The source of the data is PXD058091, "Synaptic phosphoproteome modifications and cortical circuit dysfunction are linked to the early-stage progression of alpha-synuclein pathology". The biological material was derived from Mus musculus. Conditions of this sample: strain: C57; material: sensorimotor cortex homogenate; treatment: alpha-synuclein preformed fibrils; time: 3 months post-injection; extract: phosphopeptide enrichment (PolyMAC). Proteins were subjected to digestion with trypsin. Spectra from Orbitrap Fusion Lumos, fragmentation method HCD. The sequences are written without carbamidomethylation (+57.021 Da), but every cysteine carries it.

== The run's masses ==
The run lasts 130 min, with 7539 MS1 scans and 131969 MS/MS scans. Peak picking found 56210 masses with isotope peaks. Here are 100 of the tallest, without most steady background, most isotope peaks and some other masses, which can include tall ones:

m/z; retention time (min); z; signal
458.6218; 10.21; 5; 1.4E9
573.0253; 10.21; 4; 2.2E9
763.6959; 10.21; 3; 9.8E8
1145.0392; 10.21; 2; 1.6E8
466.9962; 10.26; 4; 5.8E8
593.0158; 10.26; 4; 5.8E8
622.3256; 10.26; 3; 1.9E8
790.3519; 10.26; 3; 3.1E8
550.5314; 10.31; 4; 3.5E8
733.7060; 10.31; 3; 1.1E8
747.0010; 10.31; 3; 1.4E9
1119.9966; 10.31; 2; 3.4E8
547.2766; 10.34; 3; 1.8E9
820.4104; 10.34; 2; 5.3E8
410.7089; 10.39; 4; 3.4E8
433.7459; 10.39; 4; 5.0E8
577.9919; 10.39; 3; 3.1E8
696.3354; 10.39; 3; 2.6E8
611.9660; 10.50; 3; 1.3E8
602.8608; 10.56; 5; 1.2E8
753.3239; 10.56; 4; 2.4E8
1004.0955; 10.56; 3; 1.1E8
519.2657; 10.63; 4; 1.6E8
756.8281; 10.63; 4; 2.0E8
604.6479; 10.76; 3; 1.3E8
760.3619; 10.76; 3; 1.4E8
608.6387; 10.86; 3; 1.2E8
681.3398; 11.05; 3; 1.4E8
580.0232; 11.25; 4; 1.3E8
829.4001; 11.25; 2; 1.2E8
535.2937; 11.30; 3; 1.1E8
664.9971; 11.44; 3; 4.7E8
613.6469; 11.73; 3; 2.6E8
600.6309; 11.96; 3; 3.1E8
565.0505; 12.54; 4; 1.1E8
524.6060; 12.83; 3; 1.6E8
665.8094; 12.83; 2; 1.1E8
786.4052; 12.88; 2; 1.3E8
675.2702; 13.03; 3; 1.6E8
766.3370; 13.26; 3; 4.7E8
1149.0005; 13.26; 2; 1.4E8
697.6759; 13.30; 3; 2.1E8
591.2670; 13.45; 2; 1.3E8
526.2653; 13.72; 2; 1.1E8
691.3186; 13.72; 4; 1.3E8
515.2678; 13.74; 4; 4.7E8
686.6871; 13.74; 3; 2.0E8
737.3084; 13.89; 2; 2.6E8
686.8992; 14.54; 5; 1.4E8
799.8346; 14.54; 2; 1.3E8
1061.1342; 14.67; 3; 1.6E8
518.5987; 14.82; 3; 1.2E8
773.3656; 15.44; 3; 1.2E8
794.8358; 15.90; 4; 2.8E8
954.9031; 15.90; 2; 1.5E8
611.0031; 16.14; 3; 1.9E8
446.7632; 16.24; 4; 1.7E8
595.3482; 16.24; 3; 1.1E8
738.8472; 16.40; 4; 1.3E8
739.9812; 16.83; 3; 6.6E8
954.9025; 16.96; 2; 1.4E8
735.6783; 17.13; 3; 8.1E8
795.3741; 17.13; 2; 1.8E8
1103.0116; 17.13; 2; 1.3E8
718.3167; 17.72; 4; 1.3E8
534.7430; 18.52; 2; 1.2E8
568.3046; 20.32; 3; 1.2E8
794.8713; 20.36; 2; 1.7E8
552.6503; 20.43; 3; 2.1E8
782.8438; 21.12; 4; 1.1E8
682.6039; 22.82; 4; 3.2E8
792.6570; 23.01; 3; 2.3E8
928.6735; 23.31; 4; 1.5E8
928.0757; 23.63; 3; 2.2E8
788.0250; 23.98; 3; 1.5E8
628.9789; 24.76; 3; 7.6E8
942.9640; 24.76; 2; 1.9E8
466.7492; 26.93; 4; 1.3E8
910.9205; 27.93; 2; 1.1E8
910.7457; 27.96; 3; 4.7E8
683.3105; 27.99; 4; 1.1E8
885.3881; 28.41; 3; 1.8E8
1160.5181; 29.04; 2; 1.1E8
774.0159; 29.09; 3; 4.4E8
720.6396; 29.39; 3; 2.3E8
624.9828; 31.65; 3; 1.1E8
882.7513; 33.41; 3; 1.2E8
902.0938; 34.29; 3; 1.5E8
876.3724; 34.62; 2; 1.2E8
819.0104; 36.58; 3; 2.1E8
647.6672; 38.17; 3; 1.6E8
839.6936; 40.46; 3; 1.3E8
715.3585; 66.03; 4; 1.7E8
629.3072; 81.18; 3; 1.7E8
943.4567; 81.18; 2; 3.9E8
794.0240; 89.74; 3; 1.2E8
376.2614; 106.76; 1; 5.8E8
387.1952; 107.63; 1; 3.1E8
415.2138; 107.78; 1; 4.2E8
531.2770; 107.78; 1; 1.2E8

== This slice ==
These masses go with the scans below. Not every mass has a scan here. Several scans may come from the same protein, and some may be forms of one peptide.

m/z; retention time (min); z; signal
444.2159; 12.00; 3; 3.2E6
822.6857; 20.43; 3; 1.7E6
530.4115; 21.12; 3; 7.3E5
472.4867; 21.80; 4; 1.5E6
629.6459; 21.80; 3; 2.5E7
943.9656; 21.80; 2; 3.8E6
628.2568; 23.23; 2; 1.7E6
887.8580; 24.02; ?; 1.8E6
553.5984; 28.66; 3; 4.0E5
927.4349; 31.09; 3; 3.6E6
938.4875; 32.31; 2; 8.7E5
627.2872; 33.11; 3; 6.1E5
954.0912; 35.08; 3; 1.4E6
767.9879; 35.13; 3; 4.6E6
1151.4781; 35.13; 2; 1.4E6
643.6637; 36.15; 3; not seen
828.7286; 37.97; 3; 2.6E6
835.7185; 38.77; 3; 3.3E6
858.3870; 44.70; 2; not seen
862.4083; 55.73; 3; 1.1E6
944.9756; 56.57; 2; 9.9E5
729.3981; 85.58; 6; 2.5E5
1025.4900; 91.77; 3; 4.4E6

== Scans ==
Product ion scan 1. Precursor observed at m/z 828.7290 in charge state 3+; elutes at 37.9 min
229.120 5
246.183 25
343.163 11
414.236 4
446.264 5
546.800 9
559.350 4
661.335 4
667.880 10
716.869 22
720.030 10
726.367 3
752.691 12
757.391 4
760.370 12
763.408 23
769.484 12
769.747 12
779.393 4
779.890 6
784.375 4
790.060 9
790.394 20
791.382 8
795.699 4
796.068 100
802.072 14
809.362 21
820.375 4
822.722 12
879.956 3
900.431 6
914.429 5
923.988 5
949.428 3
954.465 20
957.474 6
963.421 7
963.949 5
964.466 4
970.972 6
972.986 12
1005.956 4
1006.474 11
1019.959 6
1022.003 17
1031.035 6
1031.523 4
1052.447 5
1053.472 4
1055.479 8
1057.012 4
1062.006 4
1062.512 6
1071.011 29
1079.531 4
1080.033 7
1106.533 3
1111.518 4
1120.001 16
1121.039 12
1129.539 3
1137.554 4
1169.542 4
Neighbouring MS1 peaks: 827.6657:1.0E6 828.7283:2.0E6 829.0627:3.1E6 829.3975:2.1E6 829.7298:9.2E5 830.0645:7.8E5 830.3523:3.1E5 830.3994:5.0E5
First choice: LDNVGETRS[Phospho]PQDRS[Phospho]PILAEVK
Est. probability: 0.90
Runners-up: LDNVGET[Phospho]RSPQDRS[Phospho]PILAEVK (0.05)
Same sequence; the site is what is uncertain.
Annotation for the first candidate:
* 246.18 = y2 +VK
* 446.26 = y4 +AE
* 559.35 = y5 +L
* 769.48 = y7 +PI
* 546.80 = y9++ +RS[Phospho]
* 716.87 = y12++ +PQD
* 752.69 = y19+++
* 229.12 = b2 +LD
* 343.16 = b3 +N
* 1052.45 = b9
* 963.42 = b16++
* 1019.96 = b17++ +L
* 1055.48 = b18++ +A
* 1120.00 = b19++ +E
* 1169.54 = b20++ +V
* 667.88 = y12-H3PO4++
* 879.96 = y15-H3PO4++
* 972.99 = y17-H3PO4++
* 1062.51 = y18-H2O++
* 954.47 = b9-H3PO4
* 809.36 = b14-H3PO4++
* 914.43 = b16-H3PO4++
* 970.97 = b17-H3PO4++
* 1071.01 = b19-H3PO4++
* 796.07 = parent-H3PO4+++
* 822.72 = parent-H2O+++

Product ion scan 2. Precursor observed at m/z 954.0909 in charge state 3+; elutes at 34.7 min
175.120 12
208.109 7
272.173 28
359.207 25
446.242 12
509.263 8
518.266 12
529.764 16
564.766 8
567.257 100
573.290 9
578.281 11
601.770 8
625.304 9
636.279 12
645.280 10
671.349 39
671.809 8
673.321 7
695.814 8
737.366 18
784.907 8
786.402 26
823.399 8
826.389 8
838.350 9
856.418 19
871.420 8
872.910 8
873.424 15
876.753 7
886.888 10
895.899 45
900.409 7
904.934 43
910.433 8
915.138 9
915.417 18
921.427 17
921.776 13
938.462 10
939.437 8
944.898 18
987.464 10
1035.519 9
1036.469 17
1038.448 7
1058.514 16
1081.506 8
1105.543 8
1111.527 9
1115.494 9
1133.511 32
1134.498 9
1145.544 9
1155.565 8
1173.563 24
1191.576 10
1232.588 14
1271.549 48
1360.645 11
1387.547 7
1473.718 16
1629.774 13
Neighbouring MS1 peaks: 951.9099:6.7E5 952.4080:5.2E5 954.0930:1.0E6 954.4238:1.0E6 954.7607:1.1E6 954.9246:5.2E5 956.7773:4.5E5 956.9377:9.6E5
First choice: KQAEDTISNASSQLSS[Phospho]PPTS[Phospho]PQSSPR
Est. probability: 0.95
Runners-up: -
Annotation:
* 175.12 = y1 +R
* 272.17 = y2 +P
* 359.21 = y3 +S
* 446.24 = y4 +S
* 671.35 = y6 +PQ
* 838.35 = y7 +S[Phospho]
* 1036.47 = y9 +PT
* 1133.51 = y10 +P
* 567.26 = y10++
* 1387.55 = y12 +SS[Phospho]
* 673.32 = b6
* 786.40 = b7 +I
* 873.42 = b8 +S
* 987.46 = b9 +N
* 1058.51 = b10 +A
* 529.76 = b10++
* 1145.54 = b11 +S
* 1232.59 = b12 +S
* 1360.65 = b13 +Q
* 1473.72 = b14 +L
* 737.37 = b14++
* 938.46 = y9-H3PO4
* 1035.52 = y10-H3PO4
* 1115.49 = y10-H2O
* 518.27 = y10-H3PO4++
* 601.77 = y11-H3PO4++
* 645.28 = y12-H3PO4++
* 856.42 = b8-NH3
* 564.77 = b11-NH3++
* 671.81 = b13-H2O++
* 1629.77 = b16-H3PO4
* 921.43 = parent-H3PO4+++

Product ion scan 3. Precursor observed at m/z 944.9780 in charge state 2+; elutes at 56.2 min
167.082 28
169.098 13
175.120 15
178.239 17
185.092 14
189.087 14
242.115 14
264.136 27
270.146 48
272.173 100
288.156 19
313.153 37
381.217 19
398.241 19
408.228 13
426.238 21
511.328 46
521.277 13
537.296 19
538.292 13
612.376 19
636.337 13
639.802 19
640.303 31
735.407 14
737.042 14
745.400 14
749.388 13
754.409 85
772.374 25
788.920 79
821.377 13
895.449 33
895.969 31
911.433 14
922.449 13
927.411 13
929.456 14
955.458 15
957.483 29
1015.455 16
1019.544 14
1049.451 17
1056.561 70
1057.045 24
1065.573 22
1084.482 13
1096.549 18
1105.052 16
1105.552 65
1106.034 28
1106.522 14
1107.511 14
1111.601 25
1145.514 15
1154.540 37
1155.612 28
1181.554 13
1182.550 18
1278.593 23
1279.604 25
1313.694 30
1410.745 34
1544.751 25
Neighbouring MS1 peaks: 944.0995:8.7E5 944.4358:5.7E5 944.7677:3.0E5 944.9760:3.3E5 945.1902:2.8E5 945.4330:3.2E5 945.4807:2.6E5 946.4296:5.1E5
First choice: TIS[Phospho]PPSAVVETDTPPIGK
Est. probability: 0.90
Runners-up: T[Phospho]ISPPSAVVETDTPPIGK (0.10)
Same sequence; the site is what is uncertain.
Annotation for the first candidate:
* 511.33 = y5
* 612.38 = y6 +T
* 957.48 = y9 +ETD
* 1056.56 = y10 +V
* 1155.61 = y11 +V
* 1313.69 = y13 +SA
* 1410.75 = y14 +P
* 754.41 = y15++ +P
* 745.40 = y15-H2O++
* 788.92 = y16-H3PO4++
* 381.22 = b4-H3PO4
* 636.34 = b7-H3PO4
* 735.41 = b8-H3PO4
* 895.97 = parent-H3PO4++

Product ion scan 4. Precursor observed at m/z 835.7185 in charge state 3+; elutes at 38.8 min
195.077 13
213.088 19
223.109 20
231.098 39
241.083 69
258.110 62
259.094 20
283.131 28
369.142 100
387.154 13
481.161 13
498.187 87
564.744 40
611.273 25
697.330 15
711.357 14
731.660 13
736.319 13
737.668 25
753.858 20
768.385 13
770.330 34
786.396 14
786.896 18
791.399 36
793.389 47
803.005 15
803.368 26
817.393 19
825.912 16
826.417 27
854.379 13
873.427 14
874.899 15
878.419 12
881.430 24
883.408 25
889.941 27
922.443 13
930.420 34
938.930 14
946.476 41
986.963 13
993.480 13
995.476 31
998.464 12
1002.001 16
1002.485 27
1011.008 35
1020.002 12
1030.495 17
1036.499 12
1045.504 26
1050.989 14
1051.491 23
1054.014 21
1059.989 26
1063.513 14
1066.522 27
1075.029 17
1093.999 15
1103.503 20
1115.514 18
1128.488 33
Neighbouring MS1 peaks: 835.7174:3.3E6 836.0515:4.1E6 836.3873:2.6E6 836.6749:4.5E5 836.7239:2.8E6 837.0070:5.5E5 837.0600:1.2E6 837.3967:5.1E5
First choice: EEQELQDIQSRSKEQLNS[Phospho]YT
Est. probability: 0.70
Runners-up: EEQELQDIQSRS[Phospho]KEQLNSYT (0.10); EEQELQDIQS[Phospho]RSKEQLNSYT (0.10)
Same sequence; the site is what is uncertain.
Annotation for the first candidate:
* 283.13 = y2 +YT
* 817.39 = y13++
* 874.90 = y14++ +D
* 938.93 = y15++ +Q
* 995.48 = y16++ +L
* 1059.99 = y17++ +E
* 259.09 = b2 +EE
* 387.15 = b3 +Q
* 786.40 = b13++
* 768.39 = y13-H3PO4++
* 825.91 = y14-H3PO4++
* 889.94 = y15-H3PO4++
* 930.42 = y15-NH3++
* 946.48 = y16-H3PO4++
* 986.96 = y16-NH3++
* 1011.01 = y17-H3PO4++
* 1050.99 = y17-H2O++
* 1075.03 = y18-H3PO4++
* 1115.51 = y18-NH3++
* 241.08 = b2-H2O
* 369.14 = b3-H2O
* 498.19 = b4-H2O
* 611.27 = b5-H2O
* 1020.00 = b17-NH3++
* 1103.50 = b18-NH3++
* 231.10 = a2
* 258.11 = int. EQ
* 786.90 = b13++ 13C
* 826.42 = y14-H3PO4++ 13C
* 1051.49 = y17-H2O++ 13C

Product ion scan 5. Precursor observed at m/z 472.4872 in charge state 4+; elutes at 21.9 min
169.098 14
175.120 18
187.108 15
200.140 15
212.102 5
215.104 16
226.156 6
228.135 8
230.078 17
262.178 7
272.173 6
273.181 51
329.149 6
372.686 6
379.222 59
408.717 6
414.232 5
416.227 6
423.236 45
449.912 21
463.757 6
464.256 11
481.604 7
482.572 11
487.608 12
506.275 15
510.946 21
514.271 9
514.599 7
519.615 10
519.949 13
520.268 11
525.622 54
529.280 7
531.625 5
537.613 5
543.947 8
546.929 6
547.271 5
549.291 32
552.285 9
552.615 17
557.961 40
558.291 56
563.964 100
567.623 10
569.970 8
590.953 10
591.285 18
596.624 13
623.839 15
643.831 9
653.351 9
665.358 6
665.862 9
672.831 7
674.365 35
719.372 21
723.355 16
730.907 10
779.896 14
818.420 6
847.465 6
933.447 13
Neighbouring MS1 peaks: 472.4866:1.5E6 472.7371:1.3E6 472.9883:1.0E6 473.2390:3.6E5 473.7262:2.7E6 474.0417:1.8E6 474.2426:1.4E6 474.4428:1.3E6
First choice: VDNLTYRTS[Phospho]PDTLRR
Est. probability: 0.90
Runners-up: VDNLTYRT[Phospho]SPDTLRR (0.10)
Same sequence; the site is what is uncertain.
Annotation for the first candidate:
* 175.12 = y1 +R
* 273.18 = y4++ +TLR
* 379.22 = y6++ +PD
* 672.83 = y10++
* 723.36 = y11++ +T
* 482.57 = y11+++
* 779.90 = y12++ +L
* 520.27 = y12+++
* 596.62 = y14+++ +DN
* 215.10 = b2 +VD
* 329.15 = b3 +N
* 464.26 = y8-H3PO4++
* 623.84 = y10-H3PO4++
* 674.37 = y11-H3PO4++
* 730.91 = y12-H3PO4++
* 187.11 = a2

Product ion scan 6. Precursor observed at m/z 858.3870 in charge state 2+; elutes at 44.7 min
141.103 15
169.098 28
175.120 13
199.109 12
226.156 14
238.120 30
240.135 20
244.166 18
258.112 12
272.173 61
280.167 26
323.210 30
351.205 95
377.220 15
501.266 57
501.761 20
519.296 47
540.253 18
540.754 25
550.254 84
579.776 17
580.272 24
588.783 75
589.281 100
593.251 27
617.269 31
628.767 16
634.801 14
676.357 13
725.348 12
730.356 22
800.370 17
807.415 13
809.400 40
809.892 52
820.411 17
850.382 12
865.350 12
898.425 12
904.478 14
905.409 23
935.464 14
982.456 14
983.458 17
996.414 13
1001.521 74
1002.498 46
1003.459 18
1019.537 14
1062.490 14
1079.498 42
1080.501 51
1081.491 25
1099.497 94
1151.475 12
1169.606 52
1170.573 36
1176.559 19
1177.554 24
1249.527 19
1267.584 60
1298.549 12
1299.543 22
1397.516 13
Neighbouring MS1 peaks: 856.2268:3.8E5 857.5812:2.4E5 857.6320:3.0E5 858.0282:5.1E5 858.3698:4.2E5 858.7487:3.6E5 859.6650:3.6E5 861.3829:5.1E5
First choice: APS[Phospho]LPAPPPSGAPGS[Phospho]PR
Est. probability: 0.98
Runners-up: -
Annotation:
* 175.12 = y1 +R
* 272.17 = y2 +P
* 593.25 = y5 +PGS[Phospho]
* 1099.50 = y11
* 550.25 = y11++
* 1267.58 = y13 +PA
* 169.10 = b2 +AP
* 617.27 = b6
* 807.42 = y9-H3PO4
* 904.48 = y10-H3PO4
* 1001.52 = y11-H3PO4
* 1081.49 = y11-H2O
* 501.27 = y11-H3PO4++
* 1169.61 = y13-H3PO4
* 725.35 = y15-H3PO4++
* 238.12 = b3-H3PO4
* 351.21 = b4-H3PO4
* 519.30 = b6-H3PO4
* 141.10 = a2
* 589.28 = a6
* 809.40 = parent-H3PO4++

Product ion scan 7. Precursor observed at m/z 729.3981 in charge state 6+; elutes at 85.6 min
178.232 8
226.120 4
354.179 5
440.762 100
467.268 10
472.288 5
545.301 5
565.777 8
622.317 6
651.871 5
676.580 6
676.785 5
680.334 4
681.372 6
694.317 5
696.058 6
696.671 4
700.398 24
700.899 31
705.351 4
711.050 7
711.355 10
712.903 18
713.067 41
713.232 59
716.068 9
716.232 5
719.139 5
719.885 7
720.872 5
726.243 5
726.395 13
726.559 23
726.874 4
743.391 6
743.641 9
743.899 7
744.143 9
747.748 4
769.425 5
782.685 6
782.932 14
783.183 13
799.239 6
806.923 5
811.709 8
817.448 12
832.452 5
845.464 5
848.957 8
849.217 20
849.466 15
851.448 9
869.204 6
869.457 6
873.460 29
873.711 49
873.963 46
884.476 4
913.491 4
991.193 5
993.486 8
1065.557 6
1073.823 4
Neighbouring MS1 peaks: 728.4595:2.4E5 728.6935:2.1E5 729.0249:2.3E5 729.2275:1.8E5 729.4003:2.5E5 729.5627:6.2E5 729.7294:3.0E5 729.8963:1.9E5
First choice: RGSGT[Phospho]LLLDHISQTRPGFLPPLNVSPHPPIPDIRPQPGGR with an M+1 precursor
Est. probability: 0.15
Runners-up: RGS[Phospho]GTLLLDHISQTRPGFLPPLNVSPHPPIPDIRPQPGGR with an M+1 precursor (0.10)
Same sequence; the site is what is uncertain.
Annotation for the first candidate:
* 440.76 = y8++
* 651.87 = y12++
* 700.40 = y13++ +P
* 467.27 = y13+++
* 817.45 = y15++ +PH
* 545.30 = y15+++
* 747.75 = y21+++
* 993.49 = b9
* 565.78 = b10++ +H
* 622.32 = b11++ +I
* 1065.56 = b19++
* 991.19 = b27+++
* 720.87 = b13-H2O++
* 712.90 = parent-H3PO4^6
* 726.40 = parent-NH3^6
* 700.90 = y13++ 13C
* 713.07 = parent-H3PO4^6 13C
* 713.23 = parent-H3PO4^6 13C2
* 726.56 = parent-NH3^6 13C

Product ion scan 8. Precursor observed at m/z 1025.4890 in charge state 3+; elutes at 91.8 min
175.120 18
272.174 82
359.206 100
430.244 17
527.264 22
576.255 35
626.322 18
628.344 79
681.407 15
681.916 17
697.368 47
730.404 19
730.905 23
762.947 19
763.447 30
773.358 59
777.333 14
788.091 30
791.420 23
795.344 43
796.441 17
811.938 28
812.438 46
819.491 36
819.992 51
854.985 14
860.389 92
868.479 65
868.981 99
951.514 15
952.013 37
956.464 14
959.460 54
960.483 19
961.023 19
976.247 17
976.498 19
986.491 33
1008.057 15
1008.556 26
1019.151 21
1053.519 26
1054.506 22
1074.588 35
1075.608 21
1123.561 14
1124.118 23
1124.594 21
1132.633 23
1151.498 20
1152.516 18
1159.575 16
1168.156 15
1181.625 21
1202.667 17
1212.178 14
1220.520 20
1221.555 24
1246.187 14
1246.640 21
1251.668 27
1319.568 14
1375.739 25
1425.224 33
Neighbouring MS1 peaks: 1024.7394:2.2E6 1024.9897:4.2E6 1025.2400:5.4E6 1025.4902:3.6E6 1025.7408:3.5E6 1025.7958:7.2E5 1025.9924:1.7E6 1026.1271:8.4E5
First choice: no confident match

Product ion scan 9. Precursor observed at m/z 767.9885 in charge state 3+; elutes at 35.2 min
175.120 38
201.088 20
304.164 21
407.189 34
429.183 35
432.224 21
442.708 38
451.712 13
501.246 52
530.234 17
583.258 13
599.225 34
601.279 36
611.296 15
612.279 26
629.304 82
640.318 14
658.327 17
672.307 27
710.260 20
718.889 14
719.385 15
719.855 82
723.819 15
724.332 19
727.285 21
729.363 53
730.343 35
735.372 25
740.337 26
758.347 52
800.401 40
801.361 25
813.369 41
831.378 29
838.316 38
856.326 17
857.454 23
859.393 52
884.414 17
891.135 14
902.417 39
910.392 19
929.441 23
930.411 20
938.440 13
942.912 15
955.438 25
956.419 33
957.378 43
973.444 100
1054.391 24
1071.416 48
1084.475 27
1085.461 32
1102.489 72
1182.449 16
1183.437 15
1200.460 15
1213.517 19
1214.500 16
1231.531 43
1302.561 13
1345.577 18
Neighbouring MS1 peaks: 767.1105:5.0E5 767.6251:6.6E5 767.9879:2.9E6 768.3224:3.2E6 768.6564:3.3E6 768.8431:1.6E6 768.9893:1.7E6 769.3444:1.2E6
First choice: [Acetyl]-MKPAMETAAEENTEQS[Phospho]QER
Est. probability: 0.99
Runners-up: -
Annotation:
* 175.12 = y1 +R
* 304.16 = y2 +E
* 432.22 = y3 +Q
* 599.23 = y4 +S[Phospho]
* 727.29 = y5 +Q
* 856.33 = y6 +E
* 957.38 = y7 +T
* 1071.42 = y8 +N
* 1200.46 = y9 +E
* 601.28 = b5
* 831.38 = b7 +ET
* 902.42 = b8 +A
* 451.71 = b8++
* 973.44 = b9 +A
* 1102.49 = b10 +E
* 1231.53 = b11 +E
* 1345.58 = b12 +N
* 723.82 = b13++ +T
* 501.25 = y4-H3PO4
* 629.30 = y5-H3PO4
* 710.26 = y5-NH3
* 758.35 = y6-H3PO4
* 838.32 = y6-H2O
* 859.39 = y7-H3PO4
* 1054.39 = y8-NH3
* 1182.45 = y9-H2O
* 1183.44 = y9-NH3
* 1302.56 = y11-H3PO4
* 813.37 = b7-H2O
* 407.19 = b7-H2O++
* 884.41 = b8-H2O
* 442.71 = b8-H2O++
* 955.44 = b9-H2O
* 956.42 = b9-NH3
* 1084.48 = b10-H2O
* 1085.46 = b10-NH3
* 1213.52 = b11-H2O
* 1214.50 = b11-NH3
* 201.09 = int. AE
* 429.18 = int. PAME
* 530.23 = int. PAMET

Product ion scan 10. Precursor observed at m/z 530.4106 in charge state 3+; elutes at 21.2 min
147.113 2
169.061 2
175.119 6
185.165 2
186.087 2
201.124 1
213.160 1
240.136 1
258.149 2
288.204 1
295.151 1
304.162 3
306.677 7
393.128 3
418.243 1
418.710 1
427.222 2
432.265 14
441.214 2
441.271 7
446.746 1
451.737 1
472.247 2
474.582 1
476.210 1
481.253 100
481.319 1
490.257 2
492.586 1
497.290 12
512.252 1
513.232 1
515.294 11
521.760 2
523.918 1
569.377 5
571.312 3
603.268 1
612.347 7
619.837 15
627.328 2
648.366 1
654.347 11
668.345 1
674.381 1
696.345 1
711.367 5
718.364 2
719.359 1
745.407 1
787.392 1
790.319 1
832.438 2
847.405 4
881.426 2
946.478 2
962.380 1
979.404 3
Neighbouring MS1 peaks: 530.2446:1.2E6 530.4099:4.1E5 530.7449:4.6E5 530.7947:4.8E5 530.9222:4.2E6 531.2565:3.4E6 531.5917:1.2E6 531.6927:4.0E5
First choice: unassigned

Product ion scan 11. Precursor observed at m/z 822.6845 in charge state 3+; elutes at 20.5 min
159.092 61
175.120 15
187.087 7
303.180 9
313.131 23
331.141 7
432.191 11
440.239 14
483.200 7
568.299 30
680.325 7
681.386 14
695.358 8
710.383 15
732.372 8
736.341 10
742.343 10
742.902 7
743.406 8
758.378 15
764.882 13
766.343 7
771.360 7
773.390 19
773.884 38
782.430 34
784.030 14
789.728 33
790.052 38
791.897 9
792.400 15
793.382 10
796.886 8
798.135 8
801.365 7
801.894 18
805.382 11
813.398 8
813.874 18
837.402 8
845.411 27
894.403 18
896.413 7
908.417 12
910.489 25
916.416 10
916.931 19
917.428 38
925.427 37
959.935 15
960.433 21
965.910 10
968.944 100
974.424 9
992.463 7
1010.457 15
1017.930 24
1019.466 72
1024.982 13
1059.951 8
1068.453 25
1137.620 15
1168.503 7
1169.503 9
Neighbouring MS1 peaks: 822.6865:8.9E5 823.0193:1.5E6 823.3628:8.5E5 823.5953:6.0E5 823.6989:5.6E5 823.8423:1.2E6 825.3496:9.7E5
First choice: GSWTSCSSGS[Phospho]HDNIQTIQHQR
Est. probability: 0.90
Runners-up: GSWTSCSS[Phospho]GSHDNIQTIQHQR (0.05)
Same sequence; the site is what is uncertain.
Annotation for the first candidate:
* 175.12 = y1 +R
* 303.18 = y2 +Q
* 440.24 = y3 +H
* 568.30 = y4 +Q
* 681.39 = y5 +I
* 782.43 = y6 +T
* 910.49 = y7 +Q
* 1137.62 = y9 +NI
* 695.36 = y11++ +HD
* 894.40 = y15++
* 974.42 = y16++ +C
* 1017.93 = y17++ +S
* 1068.45 = y18++ +T
* 331.14 = b3 +GSW
* 432.19 = b4 +T
* 758.38 = y13-H3PO4++
* 801.89 = y14-H3PO4++
* 845.41 = y15-H3PO4++
* 925.43 = y16-H3PO4++
* 965.91 = y16-NH3++
* 968.94 = y17-H3PO4++
* 1019.47 = y18-H3PO4++
* 1059.95 = y18-NH3++
* 313.13 = b3-H2O
* 159.09 = W immonium

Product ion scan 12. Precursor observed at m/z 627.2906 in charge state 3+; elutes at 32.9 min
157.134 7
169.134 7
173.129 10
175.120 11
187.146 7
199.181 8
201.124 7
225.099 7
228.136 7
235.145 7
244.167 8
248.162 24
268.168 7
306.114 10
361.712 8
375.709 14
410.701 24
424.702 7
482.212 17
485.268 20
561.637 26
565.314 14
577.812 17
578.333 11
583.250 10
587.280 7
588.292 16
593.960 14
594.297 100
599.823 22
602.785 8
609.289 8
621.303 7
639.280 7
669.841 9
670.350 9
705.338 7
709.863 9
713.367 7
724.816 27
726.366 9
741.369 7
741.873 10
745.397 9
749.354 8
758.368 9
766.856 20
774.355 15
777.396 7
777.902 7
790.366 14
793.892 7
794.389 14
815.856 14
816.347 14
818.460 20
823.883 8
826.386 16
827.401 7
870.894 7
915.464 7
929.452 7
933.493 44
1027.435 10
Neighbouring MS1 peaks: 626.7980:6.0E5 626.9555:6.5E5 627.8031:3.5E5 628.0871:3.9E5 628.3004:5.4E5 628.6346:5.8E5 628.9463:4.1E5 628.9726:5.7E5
First choice: RMS[Phospho]KS[Phospho]PVDSSVLEGVK with an M+1 precursor
Est. probability: 0.30
Runners-up: -
Annotation:
* 818.46 = y8
* 933.49 = y9 +D
* 565.31 = y11++ +PV
* 583.25 = b4
* 915.46 = y9-H2O
* 599.82 = y12-H3PO4++
* 485.27 = b4-H3PO4
* 424.70 = b7-H3PO4++
* 482.21 = b8-H3PO4++
* 594.30 = parent-H3PO4+++

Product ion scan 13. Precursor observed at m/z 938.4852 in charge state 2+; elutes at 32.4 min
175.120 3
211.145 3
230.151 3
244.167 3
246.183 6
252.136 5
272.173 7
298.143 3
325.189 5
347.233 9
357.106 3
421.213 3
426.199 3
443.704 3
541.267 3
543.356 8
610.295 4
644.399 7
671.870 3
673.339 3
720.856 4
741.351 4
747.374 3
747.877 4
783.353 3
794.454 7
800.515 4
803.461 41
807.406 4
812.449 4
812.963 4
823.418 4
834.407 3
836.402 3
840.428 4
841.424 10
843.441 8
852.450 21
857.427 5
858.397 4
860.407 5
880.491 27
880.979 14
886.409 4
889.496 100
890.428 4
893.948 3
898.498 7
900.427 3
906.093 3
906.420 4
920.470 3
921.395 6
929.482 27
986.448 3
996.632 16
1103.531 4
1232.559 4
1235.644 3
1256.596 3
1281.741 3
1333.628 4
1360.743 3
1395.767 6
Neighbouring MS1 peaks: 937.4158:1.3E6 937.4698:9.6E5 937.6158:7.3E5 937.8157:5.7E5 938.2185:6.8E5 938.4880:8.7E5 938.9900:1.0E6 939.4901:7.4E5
First choice: ATPLNSES[Phospho]PVRTPVTVK
Est. probability: 0.65
Runners-up: ATPLNS[Phospho]ESPVRTPVTVK (0.35)
Same sequence; the site is what is uncertain.
Annotation for the first candidate:
* 246.18 = y2 +VK
* 347.23 = y3 +T
* 543.36 = y5 +PV
* 644.40 = y6 +T
* 800.52 = y7 +R
* 996.63 = y9 +PV
* 747.37 = y13++
* 852.45 = y15++ +PL
* 1232.56 = b11
* 1333.63 = b12 +T
* 1281.74 = y12-H3PO4
* 1395.77 = y13-H3PO4
* 803.46 = y15-H3PO4++
* 843.44 = y15-H2O++
* 252.14 = b3-H2O
* 1235.64 = b12-H3PO4
* 889.50 = parent-H3PO4++
* 929.48 = parent-H2O++
* 211.15 = int. PL
* 325.19 = int. PLN
* 541.27 = int. PLNSE
* 747.88 = y13++ 13C

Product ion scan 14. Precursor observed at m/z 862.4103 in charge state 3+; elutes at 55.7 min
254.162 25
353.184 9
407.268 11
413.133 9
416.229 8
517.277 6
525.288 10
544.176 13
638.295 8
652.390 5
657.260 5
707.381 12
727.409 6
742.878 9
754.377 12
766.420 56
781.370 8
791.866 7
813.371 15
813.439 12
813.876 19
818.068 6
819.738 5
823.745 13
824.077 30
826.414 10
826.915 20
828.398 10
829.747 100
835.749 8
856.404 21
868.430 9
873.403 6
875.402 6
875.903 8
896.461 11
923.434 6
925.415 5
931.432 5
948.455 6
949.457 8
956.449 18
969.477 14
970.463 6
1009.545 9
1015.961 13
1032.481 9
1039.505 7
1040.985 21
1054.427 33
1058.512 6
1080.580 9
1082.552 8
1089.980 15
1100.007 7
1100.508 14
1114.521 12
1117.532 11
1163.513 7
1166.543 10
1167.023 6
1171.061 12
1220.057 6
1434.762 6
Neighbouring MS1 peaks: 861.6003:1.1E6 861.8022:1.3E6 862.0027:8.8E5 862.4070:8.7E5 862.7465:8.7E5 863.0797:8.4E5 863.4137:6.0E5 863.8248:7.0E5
First choice: RPSS[Phospho]LNDLDQSQDEREIDFLK
Est. probability: 0.45
Runners-up: RPS[Phospho]SLNDLDQSQDEREIDFLK (0.45)
Same sequence; the site is what is uncertain.
Annotation for the first candidate:
* 407.27 = y3 +FLK
* 525.29 = y8++
* 754.38 = y12++
* 868.43 = y14++ +LD
* 1039.51 = y17++ +LND
* 1166.54 = y19++ +SS[Phospho]
* 254.16 = b2 +RP
* 1032.48 = b17++
* 1089.98 = b18++ +D
* 1163.51 = b19++ +F
* 1220.06 = b20++ +L
* 1117.53 = y19-H3PO4++
* 1040.99 = b18-H3PO4++
* 1114.52 = b19-H3PO4++
* 1171.06 = b20-H3PO4++
* 829.75 = parent-H3PO4+++
* 856.40 = parent-H2O+++

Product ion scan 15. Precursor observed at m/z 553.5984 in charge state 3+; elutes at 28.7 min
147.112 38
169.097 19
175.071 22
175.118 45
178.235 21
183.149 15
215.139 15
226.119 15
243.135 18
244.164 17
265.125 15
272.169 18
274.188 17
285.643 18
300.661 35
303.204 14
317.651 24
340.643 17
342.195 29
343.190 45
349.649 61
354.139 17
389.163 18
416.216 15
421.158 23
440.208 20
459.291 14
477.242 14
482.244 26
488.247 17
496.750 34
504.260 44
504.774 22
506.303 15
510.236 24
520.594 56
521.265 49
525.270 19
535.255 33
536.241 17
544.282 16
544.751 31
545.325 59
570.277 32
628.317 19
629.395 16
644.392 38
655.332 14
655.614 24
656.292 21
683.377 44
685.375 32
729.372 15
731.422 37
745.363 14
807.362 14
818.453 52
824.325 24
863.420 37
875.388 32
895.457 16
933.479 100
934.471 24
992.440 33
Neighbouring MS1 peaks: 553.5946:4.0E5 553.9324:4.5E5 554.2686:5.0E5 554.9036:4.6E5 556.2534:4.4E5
First choice: M[Oxidation]SKS[Phospho]PVDSSVLEGVK
Est. probability: 0.75
Runners-up: M[Oxidation]S[Phospho]KSPVDSSVLEGVK (0.25)
Same sequence; the site is what is uncertain.
Annotation for the first candidate:
* 147.11 = y1 +K
* 303.20 = y3 +GV
* 545.33 = y5 +LE
* 644.39 = y6 +V
* 731.42 = y7 +S
* 818.45 = y8 +S
* 933.48 = y9 +D
* 421.16 = b7++
* 265.13 = b5-H3PO4++
* 628.32 = b6-H3PO4
* 389.16 = int. VDSS

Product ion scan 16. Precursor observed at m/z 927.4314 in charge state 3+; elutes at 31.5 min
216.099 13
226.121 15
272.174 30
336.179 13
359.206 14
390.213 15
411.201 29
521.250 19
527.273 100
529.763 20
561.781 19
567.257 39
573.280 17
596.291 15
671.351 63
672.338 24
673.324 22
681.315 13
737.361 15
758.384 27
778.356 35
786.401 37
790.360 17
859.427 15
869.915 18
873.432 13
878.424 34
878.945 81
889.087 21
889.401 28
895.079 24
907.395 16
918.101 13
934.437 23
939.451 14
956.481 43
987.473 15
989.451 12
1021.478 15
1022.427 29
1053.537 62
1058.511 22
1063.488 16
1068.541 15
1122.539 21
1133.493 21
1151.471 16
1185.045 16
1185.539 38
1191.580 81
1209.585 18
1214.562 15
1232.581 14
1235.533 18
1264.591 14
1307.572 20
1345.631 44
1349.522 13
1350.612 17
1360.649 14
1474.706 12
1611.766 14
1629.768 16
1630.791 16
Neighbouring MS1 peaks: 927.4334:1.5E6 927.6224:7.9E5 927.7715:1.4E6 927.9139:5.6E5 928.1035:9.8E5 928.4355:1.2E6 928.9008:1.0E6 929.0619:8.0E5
Against scan 2, this peptide measures about 79.98 Da lighter. Shared peaks include scan 2's b10, b10++, b12, b13, b14++, y2, y3 and y6. Moved by the same mass, divided by the ion's charge: that scan's y7 to 758.38, y9 to 956.48, y10 to 1053.54, y10++ to 527.27, y12 to 1307.57.
First choice: KQAEDTISNASSQLSS[Phospho]PPTSPQSSPR
Est. probability: 0.85
Runners-up: KQAEDTISNASSQLS[Phospho]SPPTSPQSSPR (0.15)
Same sequence; the site is what is uncertain.
Annotation for the first candidate:
* 272.17 = y2 +PR
* 359.21 = y3 +S
* 671.35 = y6 +PQS
* 336.18 = y6++
* 758.38 = y7 +S
* 859.43 = y8 +T
* 956.48 = y9 +P
* 1053.54 = y10 +P
* 527.27 = y10++
* 1307.57 = y12 +SS[Phospho]
* 673.32 = b6
* 786.40 = b7 +I
* 873.43 = b8 +S
* 987.47 = b9 +N
* 1058.51 = b10 +A
* 529.76 = b10++
* 573.28 = b11++ +S
* 1232.58 = b12 +S
* 1360.65 = b13 +Q
* 737.36 = b14++ +L
* 939.45 = y9-NH3
* 561.78 = y11-H3PO4++
* 1209.59 = y12-H3PO4
* 521.25 = b10-NH3++
* 1214.56 = b12-H2O
* 1629.77 = b16-H3PO4
* 216.10 = int. SQ
* 226.12 = int. PQ

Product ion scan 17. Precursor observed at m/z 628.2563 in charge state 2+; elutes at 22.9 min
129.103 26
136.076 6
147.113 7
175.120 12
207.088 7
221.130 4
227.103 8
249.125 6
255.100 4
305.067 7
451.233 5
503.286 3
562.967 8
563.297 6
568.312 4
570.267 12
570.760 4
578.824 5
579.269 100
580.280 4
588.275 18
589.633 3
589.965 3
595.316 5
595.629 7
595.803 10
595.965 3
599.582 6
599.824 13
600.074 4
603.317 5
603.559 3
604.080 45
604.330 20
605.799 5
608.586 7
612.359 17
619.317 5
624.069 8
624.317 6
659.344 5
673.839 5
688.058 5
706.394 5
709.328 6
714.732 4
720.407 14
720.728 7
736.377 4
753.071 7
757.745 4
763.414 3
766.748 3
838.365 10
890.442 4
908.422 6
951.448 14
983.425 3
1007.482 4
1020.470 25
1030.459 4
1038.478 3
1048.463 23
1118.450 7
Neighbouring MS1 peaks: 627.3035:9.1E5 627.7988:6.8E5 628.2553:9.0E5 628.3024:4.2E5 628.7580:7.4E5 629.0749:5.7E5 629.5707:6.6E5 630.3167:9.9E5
First choice: HS[Phospho]LEEEFER
Est. probability: 0.99
Runners-up: -
Annotation:
* 175.12 = y1 +R
* 451.23 = y3 +FE
* 580.28 = y4 +E
* 838.37 = y6 +EE
* 951.45 = y7 +L
* 1118.45 = y8 +S[Phospho]
* 305.07 = b2 +HS[Phospho]
* 1020.47 = y8-H3PO4
* 207.09 = b2-H3PO4
* 983.43 = b8-H3PO4
* 579.27 = parent-H3PO4++

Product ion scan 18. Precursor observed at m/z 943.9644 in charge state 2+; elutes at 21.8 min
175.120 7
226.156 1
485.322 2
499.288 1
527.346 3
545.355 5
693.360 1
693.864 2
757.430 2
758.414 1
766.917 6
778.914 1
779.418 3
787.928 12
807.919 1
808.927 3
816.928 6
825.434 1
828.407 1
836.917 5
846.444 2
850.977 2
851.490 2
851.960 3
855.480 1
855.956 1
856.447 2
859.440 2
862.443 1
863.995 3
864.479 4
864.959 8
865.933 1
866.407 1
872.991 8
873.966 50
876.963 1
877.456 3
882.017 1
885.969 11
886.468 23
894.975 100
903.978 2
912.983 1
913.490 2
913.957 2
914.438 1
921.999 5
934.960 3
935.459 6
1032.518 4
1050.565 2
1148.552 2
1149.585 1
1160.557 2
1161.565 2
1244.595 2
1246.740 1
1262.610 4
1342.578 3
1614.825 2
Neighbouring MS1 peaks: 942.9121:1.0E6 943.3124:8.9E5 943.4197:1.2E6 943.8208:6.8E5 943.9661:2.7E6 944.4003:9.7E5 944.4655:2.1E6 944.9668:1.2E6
First choice: VDNLTYRTS[Phospho]PDTLRR
Est. probability: 0.80
Runners-up: VDNLTYRT[Phospho]SPDTLRR (0.10)
Same sequence; the site is what is uncertain.
Annotation for the first candidate:
* 175.12 = y1 +R
* 545.36 = y4 +TLR
* 757.43 = y6 +PD
* 836.92 = y13++
* 862.44 = b7
* 1342.58 = b11
* 527.35 = y4-H2O
* 787.93 = y13-H3PO4++
* 828.41 = y13-NH3++
* 1032.52 = b9-H3PO4
* 1244.60 = b11-H3PO4
* 1614.83 = b14-H3PO4
* 807.92 = b14-H3PO4++
* 894.98 = parent-H3PO4++
* 934.96 = parent-H2O++
* 935.46 = parent-NH3++

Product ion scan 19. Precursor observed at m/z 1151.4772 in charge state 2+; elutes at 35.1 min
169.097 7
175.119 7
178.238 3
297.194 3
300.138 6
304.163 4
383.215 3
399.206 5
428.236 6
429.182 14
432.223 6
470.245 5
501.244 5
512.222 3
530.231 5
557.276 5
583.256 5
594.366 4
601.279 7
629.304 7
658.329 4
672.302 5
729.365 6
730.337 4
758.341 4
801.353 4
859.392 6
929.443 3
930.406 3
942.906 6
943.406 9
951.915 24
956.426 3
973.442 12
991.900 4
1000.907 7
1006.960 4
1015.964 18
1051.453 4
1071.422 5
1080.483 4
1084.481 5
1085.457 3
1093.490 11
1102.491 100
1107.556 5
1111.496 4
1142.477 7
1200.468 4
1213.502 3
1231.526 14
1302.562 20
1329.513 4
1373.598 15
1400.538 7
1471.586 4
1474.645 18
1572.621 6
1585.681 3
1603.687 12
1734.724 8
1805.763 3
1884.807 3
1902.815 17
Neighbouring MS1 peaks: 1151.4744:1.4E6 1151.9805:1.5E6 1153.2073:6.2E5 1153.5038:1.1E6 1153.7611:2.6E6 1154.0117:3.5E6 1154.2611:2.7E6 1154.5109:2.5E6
Same neutral mass as scan 9, in a different charge state and at about the same time. The peaks in common include scan 9's b9, b10, b11, y1, y2, y3, y8 and y9.
First choice: [Acetyl]-MKPAMETAAEENTEQS[Phospho]QER
Est. probability: 0.99
Runners-up: -
Annotation:
* 175.12 = y1 +R
* 304.16 = y2 +E
* 432.22 = y3 +Q
* 1071.42 = y8
* 1200.47 = y9 +E
* 1329.51 = y10 +E
* 1400.54 = y11 +A
* 1471.59 = y12 +A
* 1572.62 = y13 +T
* 1000.91 = y17++
* 399.21 = b3 +[Acetyl]-MKP
* 470.25 = b4 +A
* 601.28 = b5 +M
* 730.34 = b6 +E
* 973.44 = b9 +TAA
* 1102.49 = b10 +E
* 1231.53 = b11 +E
* 501.24 = y4-H3PO4
* 629.30 = y5-H3PO4
* 758.34 = y6-H3PO4
* 859.39 = y7-H3PO4
* 1302.56 = y11-H3PO4
* 1373.60 = y12-H3PO4
* 1474.65 = y13-H3PO4
* 1603.69 = y14-H3PO4
* 1734.72 = y15-H3PO4
* 1805.76 = y16-H3PO4
* 1902.82 = y17-H3PO4
* 951.92 = y17-H3PO4++
* 991.90 = y17-H2O++
* 1015.96 = y18-H3PO4++
* 956.43 = b9-NH3
* 1084.48 = b10-H2O
* 1085.46 = b10-NH3
* 1213.50 = b11-H2O
* 1142.48 = parent-H2O++
* 169.10 = int. PA
* 297.19 = int. KPA
* 300.14 = int. PAM
* 428.24 = int. KPAM
* 429.18 = int. PAME
* 530.23 = int. PAMET

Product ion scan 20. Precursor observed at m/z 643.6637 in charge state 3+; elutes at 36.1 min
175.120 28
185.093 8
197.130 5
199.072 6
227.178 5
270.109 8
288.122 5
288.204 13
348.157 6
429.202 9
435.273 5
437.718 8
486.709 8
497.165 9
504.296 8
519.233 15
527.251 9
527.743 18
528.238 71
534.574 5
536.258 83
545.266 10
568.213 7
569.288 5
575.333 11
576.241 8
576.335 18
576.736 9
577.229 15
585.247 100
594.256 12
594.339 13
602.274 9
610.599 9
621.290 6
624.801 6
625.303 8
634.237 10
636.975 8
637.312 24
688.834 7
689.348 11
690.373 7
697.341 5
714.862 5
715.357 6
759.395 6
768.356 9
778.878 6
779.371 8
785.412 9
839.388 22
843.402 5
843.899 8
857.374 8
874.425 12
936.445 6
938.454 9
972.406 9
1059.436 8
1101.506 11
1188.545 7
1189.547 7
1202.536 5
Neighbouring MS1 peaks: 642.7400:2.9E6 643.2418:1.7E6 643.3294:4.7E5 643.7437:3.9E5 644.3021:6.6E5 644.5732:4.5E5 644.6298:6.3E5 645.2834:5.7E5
First choice: no peptide assigned

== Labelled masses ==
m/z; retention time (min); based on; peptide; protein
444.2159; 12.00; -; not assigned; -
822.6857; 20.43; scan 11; GSWTSCSSGS[Phospho]HDNIQTIQHQR (site uncertain); Rapgef2
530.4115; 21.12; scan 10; not assigned; -
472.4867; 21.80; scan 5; VDNLTYRTS[Phospho]PDTLRR (site uncertain); Srsf2
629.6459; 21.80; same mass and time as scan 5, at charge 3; VDNLTYRTS[Phospho]PDTLRR (site uncertain); Srsf2
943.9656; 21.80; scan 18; VDNLTYRTS[Phospho]PDTLRR (site uncertain); Srsf2
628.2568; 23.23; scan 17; HS[Phospho]LEEEFER; Pex5l
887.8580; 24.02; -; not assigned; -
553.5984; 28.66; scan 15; M[Oxidation]SKS[Phospho]PVDSSVLEGVK (site uncertain); Pex5l
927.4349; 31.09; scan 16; KQAEDTISNASSQLSS[Phospho]PPTSPQSSPR (site uncertain); Rapgef2
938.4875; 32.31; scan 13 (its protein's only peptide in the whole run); ATPLNSES[Phospho]PVRTPVTVK (site uncertain); C2cd2 (rests on one peptide)
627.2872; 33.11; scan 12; RMS[Phospho]KS[Phospho]PVDSSVLEGVK with an M+1 precursor (only a guess); Pex5l, if the peptide is right
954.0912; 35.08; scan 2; KQAEDTISNASSQLSS[Phospho]PPTS[Phospho]PQSSPR; Rapgef2
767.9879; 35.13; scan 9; [Acetyl]-MKPAMETAAEENTEQS[Phospho]QER; Gpm6b
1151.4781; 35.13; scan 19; [Acetyl]-MKPAMETAAEENTEQS[Phospho]QER; Gpm6b
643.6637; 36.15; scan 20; not assigned; -
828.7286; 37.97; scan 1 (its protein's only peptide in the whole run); LDNVGETRS[Phospho]PQDRS[Phospho]PILAEVK (site uncertain); Kcnh1 (rests on one peptide)
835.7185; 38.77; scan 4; EEQELQDIQSRSKEQLNS[Phospho]YT (site uncertain); Gpm6b
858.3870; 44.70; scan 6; APS[Phospho]LPAPPPSGAPGS[Phospho]PR; Ankrd34a
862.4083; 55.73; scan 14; RPSS[Phospho]LNDLDQSQDEREIDFLK (site uncertain); Jakmip3
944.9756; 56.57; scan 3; TIS[Phospho]PPSAVVETDTPPIGK (site uncertain); Cobl
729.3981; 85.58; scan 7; RGSGT[Phospho]LLLDHISQTRPGFLPPLNVSPHPPIPDIRPQPGGR with an M+1 precursor (only a guess); Ankrd34a, if the peptide is right
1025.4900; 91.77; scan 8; not assigned; -

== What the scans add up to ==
- Scans 2, 11 and 16: 2 peptides of Rap guanine nucleotide exchange factor 2 (Rapgef2, Q8CHG7). These scans cover residues 1100-1125 and 1246-1266 of its 1496 residues.
- Scans 4, 9 and 19: 2 peptides of Neuronal membrane glycoprotein M6-b (Gpm6b, P35803). These scans cover residues 1-19 and 309-328 of its 328 residues.
- Scans 15 and 17: 2 peptides of PEX5-related protein (Pex5l, Q8C437). These scans cover residues 201-209 and 385-399 of its 567 residues. Scan 12 may belong here too.